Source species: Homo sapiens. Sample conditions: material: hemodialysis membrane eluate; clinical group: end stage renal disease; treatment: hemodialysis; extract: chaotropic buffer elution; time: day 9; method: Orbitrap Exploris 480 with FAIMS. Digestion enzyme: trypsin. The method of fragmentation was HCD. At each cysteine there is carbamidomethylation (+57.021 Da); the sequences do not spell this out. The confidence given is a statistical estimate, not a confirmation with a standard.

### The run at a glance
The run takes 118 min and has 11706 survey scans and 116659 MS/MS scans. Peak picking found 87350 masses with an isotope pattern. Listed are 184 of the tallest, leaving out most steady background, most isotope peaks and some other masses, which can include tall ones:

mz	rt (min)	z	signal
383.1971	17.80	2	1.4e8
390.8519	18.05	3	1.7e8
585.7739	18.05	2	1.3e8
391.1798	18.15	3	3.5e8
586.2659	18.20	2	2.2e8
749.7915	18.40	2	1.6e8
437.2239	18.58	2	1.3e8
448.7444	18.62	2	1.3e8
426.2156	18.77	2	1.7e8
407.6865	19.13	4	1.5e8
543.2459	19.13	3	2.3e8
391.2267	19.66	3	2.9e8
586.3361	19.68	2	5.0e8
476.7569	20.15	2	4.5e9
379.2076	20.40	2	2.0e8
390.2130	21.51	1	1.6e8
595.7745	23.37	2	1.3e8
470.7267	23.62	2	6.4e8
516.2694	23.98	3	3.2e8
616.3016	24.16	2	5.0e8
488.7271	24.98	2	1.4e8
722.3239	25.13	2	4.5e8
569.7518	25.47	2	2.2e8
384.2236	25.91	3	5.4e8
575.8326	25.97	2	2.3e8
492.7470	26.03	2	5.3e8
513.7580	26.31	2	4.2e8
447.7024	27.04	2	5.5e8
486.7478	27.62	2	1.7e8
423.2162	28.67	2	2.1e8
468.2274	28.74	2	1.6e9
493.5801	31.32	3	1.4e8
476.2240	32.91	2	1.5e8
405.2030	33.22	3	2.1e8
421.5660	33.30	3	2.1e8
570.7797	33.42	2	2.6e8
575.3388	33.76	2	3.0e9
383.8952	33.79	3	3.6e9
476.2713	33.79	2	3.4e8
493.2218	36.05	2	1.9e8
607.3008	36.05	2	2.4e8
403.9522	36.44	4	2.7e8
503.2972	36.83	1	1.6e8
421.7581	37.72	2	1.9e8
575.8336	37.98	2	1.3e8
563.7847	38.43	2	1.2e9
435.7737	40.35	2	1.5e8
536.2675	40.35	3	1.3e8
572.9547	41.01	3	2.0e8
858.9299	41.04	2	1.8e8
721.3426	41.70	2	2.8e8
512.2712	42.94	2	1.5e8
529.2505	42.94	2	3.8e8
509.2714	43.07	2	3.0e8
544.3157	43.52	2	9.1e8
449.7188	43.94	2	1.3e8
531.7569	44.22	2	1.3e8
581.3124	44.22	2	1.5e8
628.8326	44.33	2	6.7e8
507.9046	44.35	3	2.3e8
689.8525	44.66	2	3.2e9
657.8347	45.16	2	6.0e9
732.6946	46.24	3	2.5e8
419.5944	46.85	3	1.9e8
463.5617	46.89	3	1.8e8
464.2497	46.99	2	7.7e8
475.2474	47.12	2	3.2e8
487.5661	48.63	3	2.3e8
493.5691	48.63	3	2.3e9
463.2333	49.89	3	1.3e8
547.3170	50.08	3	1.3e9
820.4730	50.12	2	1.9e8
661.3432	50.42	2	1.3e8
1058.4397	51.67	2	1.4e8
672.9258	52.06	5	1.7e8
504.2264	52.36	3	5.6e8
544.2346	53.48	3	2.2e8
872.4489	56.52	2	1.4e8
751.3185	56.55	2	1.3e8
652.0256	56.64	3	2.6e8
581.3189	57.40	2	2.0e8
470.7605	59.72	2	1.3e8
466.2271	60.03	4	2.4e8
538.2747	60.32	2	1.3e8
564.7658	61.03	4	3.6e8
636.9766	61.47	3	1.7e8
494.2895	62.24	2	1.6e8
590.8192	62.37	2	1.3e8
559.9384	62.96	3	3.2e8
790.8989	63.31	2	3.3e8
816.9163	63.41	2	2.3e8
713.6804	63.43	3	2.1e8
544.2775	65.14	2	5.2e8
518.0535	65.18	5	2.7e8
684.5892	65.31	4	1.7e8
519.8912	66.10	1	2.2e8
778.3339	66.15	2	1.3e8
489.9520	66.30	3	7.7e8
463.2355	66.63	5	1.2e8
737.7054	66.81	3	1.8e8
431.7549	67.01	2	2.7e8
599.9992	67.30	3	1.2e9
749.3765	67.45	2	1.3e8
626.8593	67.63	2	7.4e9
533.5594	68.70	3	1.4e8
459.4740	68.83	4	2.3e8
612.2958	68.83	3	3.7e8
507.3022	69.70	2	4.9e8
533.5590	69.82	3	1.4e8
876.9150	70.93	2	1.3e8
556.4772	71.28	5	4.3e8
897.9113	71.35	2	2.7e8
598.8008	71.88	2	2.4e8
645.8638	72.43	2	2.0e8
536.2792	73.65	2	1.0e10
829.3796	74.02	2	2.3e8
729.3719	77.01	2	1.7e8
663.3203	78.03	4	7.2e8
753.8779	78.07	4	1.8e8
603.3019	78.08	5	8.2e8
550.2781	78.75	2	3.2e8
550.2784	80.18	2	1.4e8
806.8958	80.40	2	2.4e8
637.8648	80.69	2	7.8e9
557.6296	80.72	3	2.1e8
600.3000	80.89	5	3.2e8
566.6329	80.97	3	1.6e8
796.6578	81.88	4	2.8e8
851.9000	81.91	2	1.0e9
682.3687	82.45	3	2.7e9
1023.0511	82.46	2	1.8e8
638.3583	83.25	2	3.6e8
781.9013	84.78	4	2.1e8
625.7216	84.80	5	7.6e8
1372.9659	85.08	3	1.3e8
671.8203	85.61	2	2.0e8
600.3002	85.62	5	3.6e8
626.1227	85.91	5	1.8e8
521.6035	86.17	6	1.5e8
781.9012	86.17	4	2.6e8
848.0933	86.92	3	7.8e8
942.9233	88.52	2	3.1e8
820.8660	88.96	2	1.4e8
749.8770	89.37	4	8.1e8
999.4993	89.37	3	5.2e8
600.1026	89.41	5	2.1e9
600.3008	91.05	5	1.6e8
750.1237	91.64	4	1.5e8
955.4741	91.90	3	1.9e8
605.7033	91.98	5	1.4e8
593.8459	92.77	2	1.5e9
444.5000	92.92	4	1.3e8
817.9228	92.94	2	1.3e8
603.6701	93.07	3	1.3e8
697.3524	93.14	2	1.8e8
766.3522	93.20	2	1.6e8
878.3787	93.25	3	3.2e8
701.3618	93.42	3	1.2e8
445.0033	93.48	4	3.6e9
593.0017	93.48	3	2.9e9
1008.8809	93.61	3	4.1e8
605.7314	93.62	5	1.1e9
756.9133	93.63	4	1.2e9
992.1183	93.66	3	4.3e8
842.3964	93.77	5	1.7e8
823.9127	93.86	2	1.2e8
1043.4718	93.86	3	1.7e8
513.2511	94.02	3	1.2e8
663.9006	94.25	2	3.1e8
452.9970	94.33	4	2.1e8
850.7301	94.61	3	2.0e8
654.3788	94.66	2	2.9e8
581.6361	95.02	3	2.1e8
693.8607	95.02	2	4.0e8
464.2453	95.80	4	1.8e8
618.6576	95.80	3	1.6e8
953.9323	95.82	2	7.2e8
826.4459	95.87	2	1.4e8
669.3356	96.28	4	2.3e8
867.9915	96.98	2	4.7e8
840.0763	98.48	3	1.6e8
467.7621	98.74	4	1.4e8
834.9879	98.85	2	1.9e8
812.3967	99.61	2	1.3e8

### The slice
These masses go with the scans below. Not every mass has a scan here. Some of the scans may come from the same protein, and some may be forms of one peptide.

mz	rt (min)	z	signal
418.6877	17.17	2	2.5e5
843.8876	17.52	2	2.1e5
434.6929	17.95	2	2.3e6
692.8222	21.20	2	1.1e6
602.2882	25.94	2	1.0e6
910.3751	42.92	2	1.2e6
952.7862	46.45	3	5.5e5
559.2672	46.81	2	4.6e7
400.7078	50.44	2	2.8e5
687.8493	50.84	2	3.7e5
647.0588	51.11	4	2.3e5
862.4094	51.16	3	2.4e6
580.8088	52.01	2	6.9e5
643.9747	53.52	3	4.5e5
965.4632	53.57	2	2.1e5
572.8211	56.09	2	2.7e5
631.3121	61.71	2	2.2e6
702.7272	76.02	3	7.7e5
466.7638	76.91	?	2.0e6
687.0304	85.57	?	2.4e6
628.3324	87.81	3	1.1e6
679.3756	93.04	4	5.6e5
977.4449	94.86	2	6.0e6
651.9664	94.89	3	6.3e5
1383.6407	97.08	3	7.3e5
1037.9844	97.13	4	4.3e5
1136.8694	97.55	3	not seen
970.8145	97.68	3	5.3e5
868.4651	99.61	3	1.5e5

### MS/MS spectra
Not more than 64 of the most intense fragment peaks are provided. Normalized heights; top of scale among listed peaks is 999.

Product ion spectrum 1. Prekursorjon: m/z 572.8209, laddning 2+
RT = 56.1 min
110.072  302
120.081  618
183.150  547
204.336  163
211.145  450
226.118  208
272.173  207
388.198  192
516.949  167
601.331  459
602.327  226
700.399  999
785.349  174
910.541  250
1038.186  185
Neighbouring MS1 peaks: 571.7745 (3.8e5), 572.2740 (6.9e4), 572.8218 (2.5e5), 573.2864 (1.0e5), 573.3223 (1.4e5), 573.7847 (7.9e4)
Fragment annotation: F immonium (120.081) | int PI-CO (183.150) | int PI (211.145) | y2 (272.173) | y5 (601.331) | y6 (700.399) | y8 (910.541)
Top hit: FSPIVTVEPR
Assignment confidence: 90%
From: Ankyrin-1 (ANK1, P16157) (or a close relative)

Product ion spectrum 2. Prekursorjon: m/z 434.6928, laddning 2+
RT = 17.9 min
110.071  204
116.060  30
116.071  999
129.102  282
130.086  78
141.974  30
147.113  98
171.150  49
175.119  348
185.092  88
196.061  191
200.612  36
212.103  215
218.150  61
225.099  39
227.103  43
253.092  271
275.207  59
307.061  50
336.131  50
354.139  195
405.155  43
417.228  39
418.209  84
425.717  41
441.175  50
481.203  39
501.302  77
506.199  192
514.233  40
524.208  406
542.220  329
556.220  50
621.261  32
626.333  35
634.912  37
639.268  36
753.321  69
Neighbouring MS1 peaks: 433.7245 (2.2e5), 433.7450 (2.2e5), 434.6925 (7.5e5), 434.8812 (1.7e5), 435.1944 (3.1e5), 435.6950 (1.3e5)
Fragment annotation: H immonium (110.071) | y1 (116.071) | y2-H2O (212.103) | a2 (225.099) | b2 (253.092) | b3-H2O (336.131) | b3 (354.139) | b4 (441.175) | b5-H2O (524.208) | b5 (542.220) | b6-H2O (621.261) | b6 (639.268) | b7 (753.321)
Top hit: DHTSTPNP
Assignment confidence: 99%
From: Ankyrin-1 (ANK1, P16157)

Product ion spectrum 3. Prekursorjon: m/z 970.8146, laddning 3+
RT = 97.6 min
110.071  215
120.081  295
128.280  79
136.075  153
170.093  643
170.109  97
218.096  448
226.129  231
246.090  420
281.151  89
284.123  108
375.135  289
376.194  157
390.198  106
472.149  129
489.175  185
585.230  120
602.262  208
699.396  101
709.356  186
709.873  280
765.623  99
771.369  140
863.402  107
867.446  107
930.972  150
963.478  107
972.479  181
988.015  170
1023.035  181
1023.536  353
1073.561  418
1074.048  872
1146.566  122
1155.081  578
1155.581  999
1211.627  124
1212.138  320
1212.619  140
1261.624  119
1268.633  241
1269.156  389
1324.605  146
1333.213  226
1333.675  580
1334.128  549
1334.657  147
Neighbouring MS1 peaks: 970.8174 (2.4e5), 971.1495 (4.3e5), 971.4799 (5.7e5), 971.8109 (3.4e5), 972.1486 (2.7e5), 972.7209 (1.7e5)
Fragment annotation: Y immonium (136.075) | a2 (218.096) | b2 (246.090) | b3 (375.135) | y4 (376.194) | b4-NH3 (472.149) | b4 (489.175) | b5-NH3 (585.230) | b5 (602.262) | y13++ (709.356) | y8 (863.402) | y17++ (930.972) | y19++ (1023.035) | y19++ 13C (1023.536) | y20++ (1073.561) | y21-NH3++ (1146.566) | y21++ (1155.081) | y21++ 13C (1155.581) | y22++ (1211.627) | y22++ 13C (1212.138) | y12 (1261.624) | y23++ (1268.633)
Top hit: NMENLYTALQSIDRGEIVNMLEGSGR
Assignment confidence: 90%
From: Ankyrin-1 (ANK1, P16157)

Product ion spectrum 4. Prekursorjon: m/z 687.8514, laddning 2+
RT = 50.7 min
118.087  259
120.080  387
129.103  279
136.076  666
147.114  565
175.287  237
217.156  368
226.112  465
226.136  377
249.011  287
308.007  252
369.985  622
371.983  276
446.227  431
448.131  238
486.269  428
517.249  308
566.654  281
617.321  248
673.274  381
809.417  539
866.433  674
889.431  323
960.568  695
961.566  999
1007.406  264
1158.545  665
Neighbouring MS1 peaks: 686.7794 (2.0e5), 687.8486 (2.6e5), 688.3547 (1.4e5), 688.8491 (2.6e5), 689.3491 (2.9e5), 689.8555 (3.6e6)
Fragment annotation: y1 (118.087) | Y immonium (136.076) | y2 (217.156) | b4 (486.269) | b7 (809.417) | b8 (866.433) | y8 (889.431) | b10 (1158.545)
Top hit: ERVTPPEGYEVV
Assignment confidence: 85%
From: PDZ and LIM domain protein 1 (PDLIM1, O00151)

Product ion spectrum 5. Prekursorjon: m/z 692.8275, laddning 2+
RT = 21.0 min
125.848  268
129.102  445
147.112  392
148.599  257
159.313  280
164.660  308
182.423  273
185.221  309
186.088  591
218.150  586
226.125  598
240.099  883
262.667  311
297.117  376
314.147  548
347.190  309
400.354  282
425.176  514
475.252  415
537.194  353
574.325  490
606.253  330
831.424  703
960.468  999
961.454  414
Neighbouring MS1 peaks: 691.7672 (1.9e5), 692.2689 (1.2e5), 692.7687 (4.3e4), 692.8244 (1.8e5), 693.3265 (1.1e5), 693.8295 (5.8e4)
Fragment annotation: y1-H2O (129.102) | y1 (147.112) | int QG (186.088) | y2 (218.150) | b2 (240.099) | b3 (297.117) | int QGQ (314.147) | y3 (347.190) | b4 (425.176) | y4 (475.252) | b5-NH3 (537.194) | y5 (574.325) | y7 (831.424) | y8 (960.468)
Top hit: [-17.0265]-QQGQEEQVQEAK
Assignment confidence: 90%
From: Ankyrin-1 (ANK1, P16157)

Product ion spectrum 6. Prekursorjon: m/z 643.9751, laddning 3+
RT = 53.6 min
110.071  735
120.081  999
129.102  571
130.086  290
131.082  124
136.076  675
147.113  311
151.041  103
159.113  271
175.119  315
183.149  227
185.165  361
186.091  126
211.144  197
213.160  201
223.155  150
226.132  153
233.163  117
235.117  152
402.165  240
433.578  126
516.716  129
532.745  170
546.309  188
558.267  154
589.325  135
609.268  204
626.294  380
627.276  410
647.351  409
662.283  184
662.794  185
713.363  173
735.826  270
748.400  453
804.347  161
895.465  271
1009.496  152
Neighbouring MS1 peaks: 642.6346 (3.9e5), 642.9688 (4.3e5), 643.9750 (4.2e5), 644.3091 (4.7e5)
Fragment annotation: F immonium (120.081) | Y immonium (136.076) | y1 (175.119) | a2 (185.165) | b2 (213.160) | y5 (546.309) | y6 (647.351) | y7 (748.400) | y8 (895.465) | y9 (1009.496)
Top hit: LVYANECANFTTNVSAR
Assignment confidence: 90%
From: Ankyrin-1 (ANK1, P16157)

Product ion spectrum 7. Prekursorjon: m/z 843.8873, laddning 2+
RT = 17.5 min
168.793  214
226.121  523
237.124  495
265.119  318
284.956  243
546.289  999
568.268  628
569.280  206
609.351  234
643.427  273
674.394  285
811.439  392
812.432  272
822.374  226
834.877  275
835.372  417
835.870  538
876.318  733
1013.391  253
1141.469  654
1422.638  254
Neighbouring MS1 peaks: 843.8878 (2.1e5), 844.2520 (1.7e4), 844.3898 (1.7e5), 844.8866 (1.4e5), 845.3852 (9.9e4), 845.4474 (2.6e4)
Fragment annotation: a2 (237.124) | b2 (265.119) | y5 (546.289) | y6 (674.394) | y7 (811.439) | precursor-H2O++ (834.877) | precursor-NH3++ (835.372) | precursor-NH3++ 13C (835.870) | b7 (876.318) | b8 (1013.391) | b9 (1141.469) | y12 (1422.638)
Top hit: TYTCNVDHKPSNTK with a sodium ion in place of a proton (+21.982 Da); the site is not settled
Assignment confidence: 40%
From: Immunoglobulin heavy constant gamma 4 (IGHG4, P01861) (or a close relative), if the peptide is right

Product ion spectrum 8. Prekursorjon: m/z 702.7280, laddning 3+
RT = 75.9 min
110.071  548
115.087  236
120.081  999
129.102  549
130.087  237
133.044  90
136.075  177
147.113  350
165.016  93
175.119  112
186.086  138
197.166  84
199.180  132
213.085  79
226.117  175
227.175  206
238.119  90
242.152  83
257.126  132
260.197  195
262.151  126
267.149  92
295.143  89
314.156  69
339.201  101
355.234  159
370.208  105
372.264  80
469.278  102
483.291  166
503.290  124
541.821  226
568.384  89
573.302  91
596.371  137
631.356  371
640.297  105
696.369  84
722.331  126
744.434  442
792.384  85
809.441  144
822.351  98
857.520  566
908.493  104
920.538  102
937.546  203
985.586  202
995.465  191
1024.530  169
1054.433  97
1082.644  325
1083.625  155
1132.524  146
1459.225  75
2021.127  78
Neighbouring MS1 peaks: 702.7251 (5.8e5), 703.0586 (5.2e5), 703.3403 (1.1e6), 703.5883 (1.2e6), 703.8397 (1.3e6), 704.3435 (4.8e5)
Fragment annotation: y1 (175.119) | a2 (199.180) | b2 (227.175) | y2 (262.151) | int PQL (339.201) | b3 (355.234) | int LQQ (370.208) | b4 (483.291) | y4 (503.290) | y9++ (541.821) | a5 (568.384) | b5 (596.371) | y5 (631.356) | y6 (744.434) | y7 (857.520) | y8 (985.586) | b9 (1024.530) | y9 (1082.644)
Top hit: LLQQLGQENPQLLQQISR
Assignment confidence: 99%
From: UV excision repair protein RAD23 homolog A (RAD23A, P54725)

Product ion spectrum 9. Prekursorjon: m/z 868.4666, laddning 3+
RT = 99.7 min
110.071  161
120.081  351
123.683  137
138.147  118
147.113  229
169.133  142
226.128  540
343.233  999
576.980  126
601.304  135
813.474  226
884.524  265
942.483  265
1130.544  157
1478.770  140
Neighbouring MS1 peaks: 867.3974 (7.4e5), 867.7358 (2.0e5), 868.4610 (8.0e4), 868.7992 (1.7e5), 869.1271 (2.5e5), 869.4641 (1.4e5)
Fragment annotation: F immonium (120.081) | y1 (147.113) | b2-H2O (226.128) | y3 (343.233) | b5 (601.304) | y8 (813.474) | b8 (942.483) | b10 (1130.544)
Top hit: SRDIEVLEGMSLFAELSGNLVPVK
Assignment confidence: 90%
From: Ankyrin-1 (ANK1, P16157)

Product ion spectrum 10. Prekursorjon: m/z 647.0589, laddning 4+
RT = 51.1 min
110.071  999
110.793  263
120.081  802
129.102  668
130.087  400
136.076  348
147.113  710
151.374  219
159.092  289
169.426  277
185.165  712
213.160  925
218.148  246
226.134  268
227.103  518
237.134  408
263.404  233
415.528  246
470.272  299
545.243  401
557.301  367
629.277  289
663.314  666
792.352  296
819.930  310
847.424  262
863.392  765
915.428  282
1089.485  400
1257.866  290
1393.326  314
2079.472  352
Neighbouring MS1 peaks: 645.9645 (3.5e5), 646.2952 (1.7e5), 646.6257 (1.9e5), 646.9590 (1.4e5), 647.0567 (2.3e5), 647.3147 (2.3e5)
Fragment annotation: H immonium (110.071) | W immonium (159.092) | a2 (185.165) | b2 (213.160) | y10++ (545.243) | y6 (663.314) | y7 (792.352) | y8 (863.392) | y10 (1089.485)
Top hit: VLVSVSEHTWTEQPEAESSQADR
Assignment confidence: 60%
From: Ankyrin-1 (ANK1, P16157), if the peptide is right

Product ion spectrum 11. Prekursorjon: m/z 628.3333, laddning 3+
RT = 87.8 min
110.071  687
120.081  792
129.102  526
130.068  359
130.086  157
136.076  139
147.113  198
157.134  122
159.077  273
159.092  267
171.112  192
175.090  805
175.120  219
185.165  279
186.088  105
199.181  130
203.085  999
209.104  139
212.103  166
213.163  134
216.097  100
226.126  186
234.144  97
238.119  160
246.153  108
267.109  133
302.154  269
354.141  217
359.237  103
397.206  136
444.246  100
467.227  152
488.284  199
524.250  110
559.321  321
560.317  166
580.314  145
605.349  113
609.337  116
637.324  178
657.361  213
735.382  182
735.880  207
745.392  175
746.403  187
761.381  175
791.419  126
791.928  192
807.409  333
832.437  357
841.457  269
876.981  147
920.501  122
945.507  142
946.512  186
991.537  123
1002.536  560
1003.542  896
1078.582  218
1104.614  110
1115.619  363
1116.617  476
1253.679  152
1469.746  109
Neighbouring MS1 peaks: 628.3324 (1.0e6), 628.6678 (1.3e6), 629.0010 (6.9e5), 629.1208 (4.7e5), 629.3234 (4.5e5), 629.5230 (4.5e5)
Fragment annotation: H immonium (110.071) | W immonium (159.092) | a2 (175.090) | y1 (175.120) | b2 (203.085) | y2 (246.153) | b3 (302.154) | int SEH (354.141) | y3 (359.237) | int ISEH (467.227) | y4 (488.284) | y5 (559.321) | y6 (745.392) | y14++ (791.419) | y14++ 13C (791.928) | y7 (832.437) | y8 (945.507) | y9 (1002.536) | y10 (1115.619) | y10 13C (1116.617)
Top hit: MAVISEHLGLSWAELAR
Assignment confidence: 99%
From: Ankyrin-1 (ANK1, P16157)

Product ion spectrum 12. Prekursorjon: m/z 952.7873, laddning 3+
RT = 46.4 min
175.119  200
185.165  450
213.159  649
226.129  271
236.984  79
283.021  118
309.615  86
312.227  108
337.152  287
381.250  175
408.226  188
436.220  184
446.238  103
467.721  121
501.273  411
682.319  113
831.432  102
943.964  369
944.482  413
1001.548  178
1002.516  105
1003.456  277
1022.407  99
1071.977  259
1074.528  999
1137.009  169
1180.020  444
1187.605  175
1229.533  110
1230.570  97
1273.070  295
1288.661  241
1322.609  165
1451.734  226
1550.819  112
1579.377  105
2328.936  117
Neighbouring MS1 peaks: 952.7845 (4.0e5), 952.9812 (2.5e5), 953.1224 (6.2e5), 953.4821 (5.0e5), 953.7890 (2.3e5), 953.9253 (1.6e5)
Fragment annotation: y1 (175.119) | a2 (185.165) | b2 (213.159) | b3 (312.227) | b4-H2O (381.250) | y8++ (467.721) | y17++ (1003.456) | y18++ (1071.977) | y20++ (1180.020) | y21++ (1229.533) | y22++ (1273.070) | y23++ (1322.609)
Top hit: VLVSVSEHTWTEQPEAESSQADRDR
Assignment confidence: 90%
From: Ankyrin-1 (ANK1, P16157)

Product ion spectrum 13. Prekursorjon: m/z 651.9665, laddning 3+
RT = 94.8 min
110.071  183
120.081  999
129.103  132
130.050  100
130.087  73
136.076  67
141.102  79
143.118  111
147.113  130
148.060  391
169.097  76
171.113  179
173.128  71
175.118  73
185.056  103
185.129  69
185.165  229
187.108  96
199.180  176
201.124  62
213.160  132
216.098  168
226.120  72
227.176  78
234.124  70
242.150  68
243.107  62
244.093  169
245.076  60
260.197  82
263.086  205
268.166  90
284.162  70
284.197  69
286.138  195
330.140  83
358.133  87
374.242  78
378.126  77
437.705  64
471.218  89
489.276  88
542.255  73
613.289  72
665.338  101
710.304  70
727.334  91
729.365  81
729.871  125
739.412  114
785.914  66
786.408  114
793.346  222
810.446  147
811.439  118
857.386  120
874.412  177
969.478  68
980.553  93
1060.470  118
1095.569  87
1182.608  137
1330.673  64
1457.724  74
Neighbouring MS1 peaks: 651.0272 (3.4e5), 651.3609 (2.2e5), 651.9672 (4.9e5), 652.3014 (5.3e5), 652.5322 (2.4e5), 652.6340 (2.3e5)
Fragment annotation: F immonium (120.081) | y1-H2O (130.050) | y1 (148.060) | a2 (216.098) | b2 (244.093) | y2-H2O (245.076) | y2 (263.086) | a3 (330.140) | b3 (358.133) | int FLL (374.242) | int FDD (378.126) | b4 (471.218) | b5 (542.255) | b6 (613.289) | b7-NH3 (710.304) | b7 (727.334) | b8-NH3 (857.386) | b8 (874.412) | b9-H2O (969.478)
Top hit: NENLAANFLLSQNFDDE
Assignment confidence: 99%
From: UV excision repair protein RAD23 homolog A (RAD23A, P54725)

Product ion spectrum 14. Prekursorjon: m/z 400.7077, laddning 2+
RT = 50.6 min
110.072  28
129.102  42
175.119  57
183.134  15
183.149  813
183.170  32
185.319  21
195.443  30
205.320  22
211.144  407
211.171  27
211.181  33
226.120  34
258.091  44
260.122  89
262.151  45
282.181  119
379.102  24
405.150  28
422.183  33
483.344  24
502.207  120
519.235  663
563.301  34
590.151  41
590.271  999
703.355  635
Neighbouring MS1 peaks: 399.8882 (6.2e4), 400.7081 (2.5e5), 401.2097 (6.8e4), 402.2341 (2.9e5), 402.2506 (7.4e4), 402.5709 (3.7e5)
Fragment annotation: y1 (175.119) | a2 (183.149) | b2 (211.144) | int PC (258.091) | y4++ (260.122) | y2 (262.151) | b3 (282.181) | y3 (422.183) | y4-NH3 (502.207) | y4 (519.235) | y5 (590.271) | y6 (703.355)
Top hit: PLAPCSR
Assignment confidence: 99%
From: Immunoglobulin heavy constant gamma 4 (IGHG4, P01861) (or a close relative)

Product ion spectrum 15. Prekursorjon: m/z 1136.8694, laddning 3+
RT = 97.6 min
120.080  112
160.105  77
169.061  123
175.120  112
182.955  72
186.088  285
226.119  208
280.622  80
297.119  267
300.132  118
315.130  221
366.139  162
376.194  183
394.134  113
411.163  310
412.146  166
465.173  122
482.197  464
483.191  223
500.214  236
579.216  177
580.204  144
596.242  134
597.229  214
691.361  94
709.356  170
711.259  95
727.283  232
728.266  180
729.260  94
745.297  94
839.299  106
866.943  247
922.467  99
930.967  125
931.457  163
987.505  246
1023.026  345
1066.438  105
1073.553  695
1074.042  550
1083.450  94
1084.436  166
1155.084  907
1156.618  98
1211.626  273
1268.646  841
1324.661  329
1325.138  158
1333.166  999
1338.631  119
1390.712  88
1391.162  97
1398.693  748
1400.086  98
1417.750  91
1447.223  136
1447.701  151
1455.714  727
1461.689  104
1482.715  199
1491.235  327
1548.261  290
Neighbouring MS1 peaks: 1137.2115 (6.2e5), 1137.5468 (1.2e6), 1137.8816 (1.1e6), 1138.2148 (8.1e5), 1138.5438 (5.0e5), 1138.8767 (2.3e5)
Fragment annotation: b2-H2O (169.061) | y1 (175.120) | int GQ (186.088) | b3-H2O (297.119) | b3 (315.130) | y4 (376.194) | b4-H2O (394.134) | int QN[-17.0265]AN (411.163) | b4 (412.146) | b5-H2O (465.173) | b5 (483.191) | b6-H2O (579.216) | b6-NH3 (580.204) | b6 (597.229) | y13++ (709.356) | y16++ (866.943) | y17-NH3++ (922.467) | y17++ (930.967) | y18++ (987.505) | y19++ (1023.026) | y20++ (1073.553) | y21++ (1155.084) | y22++ (1211.626) | y23++ (1268.646) | y24-NH3++ (1324.661) | y24++ (1333.166)
Top hit: EGQN[-17.0265]ANM[+15.9949]ENLYTALQSIDRGEIVNMLEGSGR
Assignment confidence: 40%
Next best: EGQNAN[-17.0265]M[+15.9949]ENLYTALQSIDRGEIVNMLEGSGR - 35%
The site of the modification is ambiguous.
From: Ankyrin-1 (ANK1, P16157), if the peptide is right

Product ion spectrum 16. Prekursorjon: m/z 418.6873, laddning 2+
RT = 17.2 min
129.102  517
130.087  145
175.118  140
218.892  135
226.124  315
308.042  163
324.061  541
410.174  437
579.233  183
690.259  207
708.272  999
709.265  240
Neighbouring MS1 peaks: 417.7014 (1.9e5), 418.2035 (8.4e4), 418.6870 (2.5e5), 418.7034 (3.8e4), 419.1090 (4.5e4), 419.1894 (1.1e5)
Fragment annotation: y1-H2O (129.102) | y1-NH3 (130.087) | precursor-NH3++ (410.174) | b6 (690.259) | y6 (708.272)
Top hit: KDSDDEK
Assignment confidence: 70%
From: GTPase-activating protein and VPS9 domain-containing protein 1 (GAPVD1, Q14C86), if the peptide is right

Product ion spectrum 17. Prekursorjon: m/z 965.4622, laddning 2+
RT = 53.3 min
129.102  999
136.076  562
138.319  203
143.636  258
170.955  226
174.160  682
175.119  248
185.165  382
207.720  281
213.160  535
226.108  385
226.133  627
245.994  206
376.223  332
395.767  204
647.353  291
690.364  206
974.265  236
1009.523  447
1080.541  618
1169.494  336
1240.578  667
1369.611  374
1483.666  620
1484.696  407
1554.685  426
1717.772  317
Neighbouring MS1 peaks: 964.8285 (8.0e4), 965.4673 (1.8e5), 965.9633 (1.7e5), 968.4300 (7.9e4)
The same neutral mass as scan 6, at another charge and at about the same time. The peaks in common include that scan's b2, y1 and y6.
Fragment annotation: Y immonium (136.076) | y1 (175.119) | a2 (185.165) | b2 (213.160) | b3 (376.223) | y6 (647.353) | y9 (1009.523) | y10 (1080.541) | y11 (1240.578) | y12 (1369.611) | y13 (1483.666) | y14 (1554.685) | y15 (1717.772)
Top hit: LVYANECANFTTNVSAR
Assignment confidence: 99%
From: Ankyrin-1 (ANK1, P16157)

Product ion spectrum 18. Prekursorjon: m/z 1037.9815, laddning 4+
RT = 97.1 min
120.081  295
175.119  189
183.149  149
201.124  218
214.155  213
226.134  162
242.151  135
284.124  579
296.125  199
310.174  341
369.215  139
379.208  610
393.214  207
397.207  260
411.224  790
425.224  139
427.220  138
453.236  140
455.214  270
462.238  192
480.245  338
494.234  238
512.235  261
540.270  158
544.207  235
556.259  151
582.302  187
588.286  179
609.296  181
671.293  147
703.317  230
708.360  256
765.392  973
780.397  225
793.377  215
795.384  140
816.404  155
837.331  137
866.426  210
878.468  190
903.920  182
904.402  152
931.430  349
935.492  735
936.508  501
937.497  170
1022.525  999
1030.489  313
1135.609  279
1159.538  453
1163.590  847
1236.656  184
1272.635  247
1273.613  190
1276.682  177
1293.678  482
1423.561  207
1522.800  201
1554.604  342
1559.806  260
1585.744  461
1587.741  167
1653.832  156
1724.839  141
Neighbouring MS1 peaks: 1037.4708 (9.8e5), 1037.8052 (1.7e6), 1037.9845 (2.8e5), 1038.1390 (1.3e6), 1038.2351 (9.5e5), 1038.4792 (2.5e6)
Fragment annotation: F immonium (120.081) | a2 (214.155) | b2 (242.151) | int EGP (284.124) | int EGPL (397.207) | y3 (425.224) | int PSEL (427.220) | b4-NH3 (453.236) | int PLED (455.214) | b5-NH3 (540.270) | int PSELE (556.259) | y4 (588.286) | y5 (703.317) | y13++ (793.377) | y6 (816.404) | b17-H2O++ (903.920) | b17-NH3++ (904.402) | y7 (931.430) | y8 (1030.489) | y9 (1159.538) | y10 (1272.635) | y13 (1585.744)
Top hit: QIDLSSADAAQEHEEVTVEGPLEDPSELEVDIDYFMK
Assignment confidence: 90%
From: Ankyrin-1 (ANK1, P16157)

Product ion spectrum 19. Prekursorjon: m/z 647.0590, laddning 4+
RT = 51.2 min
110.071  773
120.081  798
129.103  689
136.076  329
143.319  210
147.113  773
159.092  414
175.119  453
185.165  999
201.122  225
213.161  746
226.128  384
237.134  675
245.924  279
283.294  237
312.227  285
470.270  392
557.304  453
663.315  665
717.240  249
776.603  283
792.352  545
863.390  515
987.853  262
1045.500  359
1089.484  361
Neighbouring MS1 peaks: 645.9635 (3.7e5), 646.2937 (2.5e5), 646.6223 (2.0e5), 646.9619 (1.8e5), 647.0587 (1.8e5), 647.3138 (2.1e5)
Against scan 12, this peptide measures about 271.13 Da lighter. Recurring here: that scan's b2, b3 and y1.
Fragment annotation: H immonium (110.071) | W immonium (159.092) | y1 (175.119) | a2 (185.165) | b2 (213.161) | b3 (312.227) | y6 (663.315) | y7 (792.352) | y8 (863.390) | y10 (1089.484)
Top hit: VLVSVSEHTWTEQPEAESSQADR
Assignment confidence: 90%
From: Ankyrin-1 (ANK1, P16157)

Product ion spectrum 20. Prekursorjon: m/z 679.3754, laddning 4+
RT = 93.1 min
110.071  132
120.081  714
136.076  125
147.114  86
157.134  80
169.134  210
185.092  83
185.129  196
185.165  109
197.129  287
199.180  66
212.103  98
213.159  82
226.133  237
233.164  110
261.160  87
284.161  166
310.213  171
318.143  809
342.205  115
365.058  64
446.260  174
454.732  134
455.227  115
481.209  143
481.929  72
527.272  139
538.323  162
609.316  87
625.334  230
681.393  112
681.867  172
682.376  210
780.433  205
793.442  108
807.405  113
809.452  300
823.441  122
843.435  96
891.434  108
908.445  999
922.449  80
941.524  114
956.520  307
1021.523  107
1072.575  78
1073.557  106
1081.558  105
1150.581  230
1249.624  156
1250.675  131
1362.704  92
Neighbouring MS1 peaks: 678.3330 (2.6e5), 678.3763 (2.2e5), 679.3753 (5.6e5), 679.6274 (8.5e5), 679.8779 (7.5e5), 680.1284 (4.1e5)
Fragment annotation: H immonium (110.071) | F immonium (120.081) | a2 (157.134) | int PV-CO (169.134) | int SP (185.092) | b2 (185.129) | int VI-CO (185.165) | int PV (197.129) | int VI (213.159) | int FL-CO (233.164) | int FL (261.160) | int SPV (284.161) | int PVI (310.213) | int IVE (342.205) | y8++ (454.732) | int PTGAQ (455.227) | y5 (527.272) | int PVIVE (538.323) | y11++ (625.334) | b8 (681.393) | y12++ (681.867) | b9 (809.452) | y15++ (823.441) | y8-NH3 (891.434) | y8 (908.445) | b10 (956.520) | y9 (1021.523) | y20-H2O++ (1072.575) | y20++ (1081.558) | y10 (1150.581) | y11 (1249.624) | y12 (1362.704)
Top hit: IALGPTGAQFLSPVIVEIPHFASHGR
Assignment confidence: 90%
From: Ankyrin-1 (ANK1, P16157)

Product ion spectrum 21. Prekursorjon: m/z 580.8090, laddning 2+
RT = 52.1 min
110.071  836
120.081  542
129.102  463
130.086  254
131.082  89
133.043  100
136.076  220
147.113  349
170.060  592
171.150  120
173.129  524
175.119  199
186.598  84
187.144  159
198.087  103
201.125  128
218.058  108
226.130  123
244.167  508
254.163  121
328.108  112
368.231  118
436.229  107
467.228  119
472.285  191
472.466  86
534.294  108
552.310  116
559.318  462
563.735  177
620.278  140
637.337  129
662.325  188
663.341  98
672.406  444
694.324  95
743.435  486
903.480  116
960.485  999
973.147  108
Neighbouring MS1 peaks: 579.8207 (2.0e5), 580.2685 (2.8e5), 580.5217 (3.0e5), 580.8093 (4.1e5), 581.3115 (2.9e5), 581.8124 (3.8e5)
Fragment annotation: C(cam) immonium (133.043) | a2 (173.129) | y1 (175.119) | b2 (201.125) | y3-NH3 (368.231) | y4 (472.285) | y5 (559.318) | y6 (672.406) | y7 (743.435) | y8 (903.480) | y9 (960.485)
Top hit: SLGCALSSPLR
Assignment confidence: 99%
From: Ankyrin-1 (ANK1, P16157)

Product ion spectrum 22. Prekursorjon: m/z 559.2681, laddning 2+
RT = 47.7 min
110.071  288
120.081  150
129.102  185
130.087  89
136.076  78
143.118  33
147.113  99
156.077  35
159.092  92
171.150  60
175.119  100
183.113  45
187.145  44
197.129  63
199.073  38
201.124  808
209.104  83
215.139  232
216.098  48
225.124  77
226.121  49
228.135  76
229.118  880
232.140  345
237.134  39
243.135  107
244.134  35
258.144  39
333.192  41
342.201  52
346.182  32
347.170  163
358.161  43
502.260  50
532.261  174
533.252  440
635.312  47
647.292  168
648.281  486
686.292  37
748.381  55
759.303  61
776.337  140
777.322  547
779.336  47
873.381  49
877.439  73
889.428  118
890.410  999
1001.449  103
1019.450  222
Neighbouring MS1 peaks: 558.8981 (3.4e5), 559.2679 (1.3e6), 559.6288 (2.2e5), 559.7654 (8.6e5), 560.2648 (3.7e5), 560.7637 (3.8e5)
Fragment annotation: W immonium (159.092) | y1 (175.119) | a2 (201.124) | b2 (229.118) | y2 (232.140) | b3 (342.201) | y3 (346.182) | int LED (358.161) | y4 (532.261) | y5 (647.292) | y6-NH3 (759.303) | y6 (776.337) | y7 (889.428) | y8-NH3 (1001.449)
Top hit: VELEDWNGR
Assignment confidence: 99%
From: Fibrinogen gamma chain (FGG, P02679)

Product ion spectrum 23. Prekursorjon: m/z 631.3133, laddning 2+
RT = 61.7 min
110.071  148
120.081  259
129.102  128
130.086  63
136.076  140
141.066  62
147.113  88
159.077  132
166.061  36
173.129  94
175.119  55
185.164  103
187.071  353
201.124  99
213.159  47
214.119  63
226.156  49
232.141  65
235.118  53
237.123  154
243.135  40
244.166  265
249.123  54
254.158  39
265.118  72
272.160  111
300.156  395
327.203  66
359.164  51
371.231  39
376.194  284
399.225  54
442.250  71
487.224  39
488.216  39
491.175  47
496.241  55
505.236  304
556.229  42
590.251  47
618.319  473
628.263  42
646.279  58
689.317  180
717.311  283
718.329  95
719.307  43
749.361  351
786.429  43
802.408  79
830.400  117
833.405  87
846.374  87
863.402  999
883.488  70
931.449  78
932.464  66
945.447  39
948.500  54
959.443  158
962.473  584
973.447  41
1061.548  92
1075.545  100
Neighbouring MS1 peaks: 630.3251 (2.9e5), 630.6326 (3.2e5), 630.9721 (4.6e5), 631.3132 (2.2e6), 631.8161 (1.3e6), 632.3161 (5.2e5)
Fragment annotation: a2 (159.077) | y1 (175.119) | int IV-CO (185.164) | b2 (187.071) | int IV (213.159) | int VN (214.119) | y2 (232.141) | int EI (243.135) | a3 (272.160) | b3 (300.156) | int IVN (327.203) | y4-NH3 (359.164) | a4 (371.231) | y4 (376.194) | b4 (399.225) | y5-H2O (487.224) | int NMLE (488.216) | b5-NH3 (496.241) | y5 (505.236) | y6 (618.319) | y7 (749.361) | y8-NH3 (846.374) | y8 (863.402) | y9-NH3 (945.447) | y9 (962.473)
Top hit: GEIVNMLEGSGR
Assignment confidence: 99%
From: Ankyrin-1 (ANK1, P16157)

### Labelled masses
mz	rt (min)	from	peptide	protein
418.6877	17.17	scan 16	KDSDDEK (uncertain)	GAPVD1, if the peptide is right
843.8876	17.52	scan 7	TYTCNVDHKPSNTK with a sodium ion in place of a proton (+21.982 Da); the site is not settled (only a guess)	IGHG4 (or a close relative), if the peptide is right
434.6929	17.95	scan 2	DHTSTPNP	ANK1
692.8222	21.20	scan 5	[-17.0265]-QQGQEEQVQEAK	ANK1
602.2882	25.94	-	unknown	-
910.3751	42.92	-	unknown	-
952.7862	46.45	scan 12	VLVSVSEHTWTEQPEAESSQADRDR	ANK1
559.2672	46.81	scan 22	VELEDWNGR	FGG
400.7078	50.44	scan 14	PLAPCSR	IGHG4 (or a close relative)
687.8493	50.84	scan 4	ERVTPPEGYEVV	PDLIM1
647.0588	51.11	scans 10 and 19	VLVSVSEHTWTEQPEAESSQADR	ANK1
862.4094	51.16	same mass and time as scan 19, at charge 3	VLVSVSEHTWTEQPEAESSQADR	ANK1
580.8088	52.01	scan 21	SLGCALSSPLR	ANK1
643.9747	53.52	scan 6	LVYANECANFTTNVSAR	ANK1
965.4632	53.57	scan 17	LVYANECANFTTNVSAR	ANK1
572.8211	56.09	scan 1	FSPIVTVEPR	ANK1 (or a close relative)
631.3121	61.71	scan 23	GEIVNMLEGSGR	ANK1
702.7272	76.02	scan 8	LLQQLGQENPQLLQQISR	RAD23A
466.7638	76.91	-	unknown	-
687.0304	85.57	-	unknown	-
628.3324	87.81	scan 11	MAVISEHLGLSWAELAR	ANK1
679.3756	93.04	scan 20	IALGPTGAQFLSPVIVEIPHFASHGR	ANK1
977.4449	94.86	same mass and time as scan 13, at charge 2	NENLAANFLLSQNFDDE	RAD23A
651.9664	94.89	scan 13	NENLAANFLLSQNFDDE	RAD23A
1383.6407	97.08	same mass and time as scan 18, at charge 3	QIDLSSADAAQEHEEVTVEGPLEDPSELEVDIDYFMK	ANK1
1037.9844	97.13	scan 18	QIDLSSADAAQEHEEVTVEGPLEDPSELEVDIDYFMK	ANK1
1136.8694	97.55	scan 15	EGQN[-17.0265]ANM[+15.9949]ENLYTALQSIDRGEIVNMLEGSGR (only a guess)	ANK1, if the peptide is right
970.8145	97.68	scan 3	NMENLYTALQSIDRGEIVNMLEGSGR	ANK1
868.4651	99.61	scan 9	SRDIEVLEGMSLFAELSGNLVPVK	ANK1

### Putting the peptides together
- Scans 1, 2, 3, 5, 6, 9, 11, 12, 17, 18, 19, 20, 21 and 23: 13 peptides of Ankyrin-1 (ANK1, P16157). These scans cover residues 976-1001, 1128-1137, 1194-1210, 1282-1305, 1407-1423, 1463-1488, 1526-1536, 1753-1777, 1779-1790, 1834-1870 and 1874-1881 of its 1881 residues. 1 of the peptides could also come from a close relative. Scans 10 and 15 may belong here too.
- Scans 8 and 13: 2 peptides of UV excision repair protein RAD23 homolog A (RAD23A, P54725). These scans cover residues 258-275 and 347-363 of its 363 residues.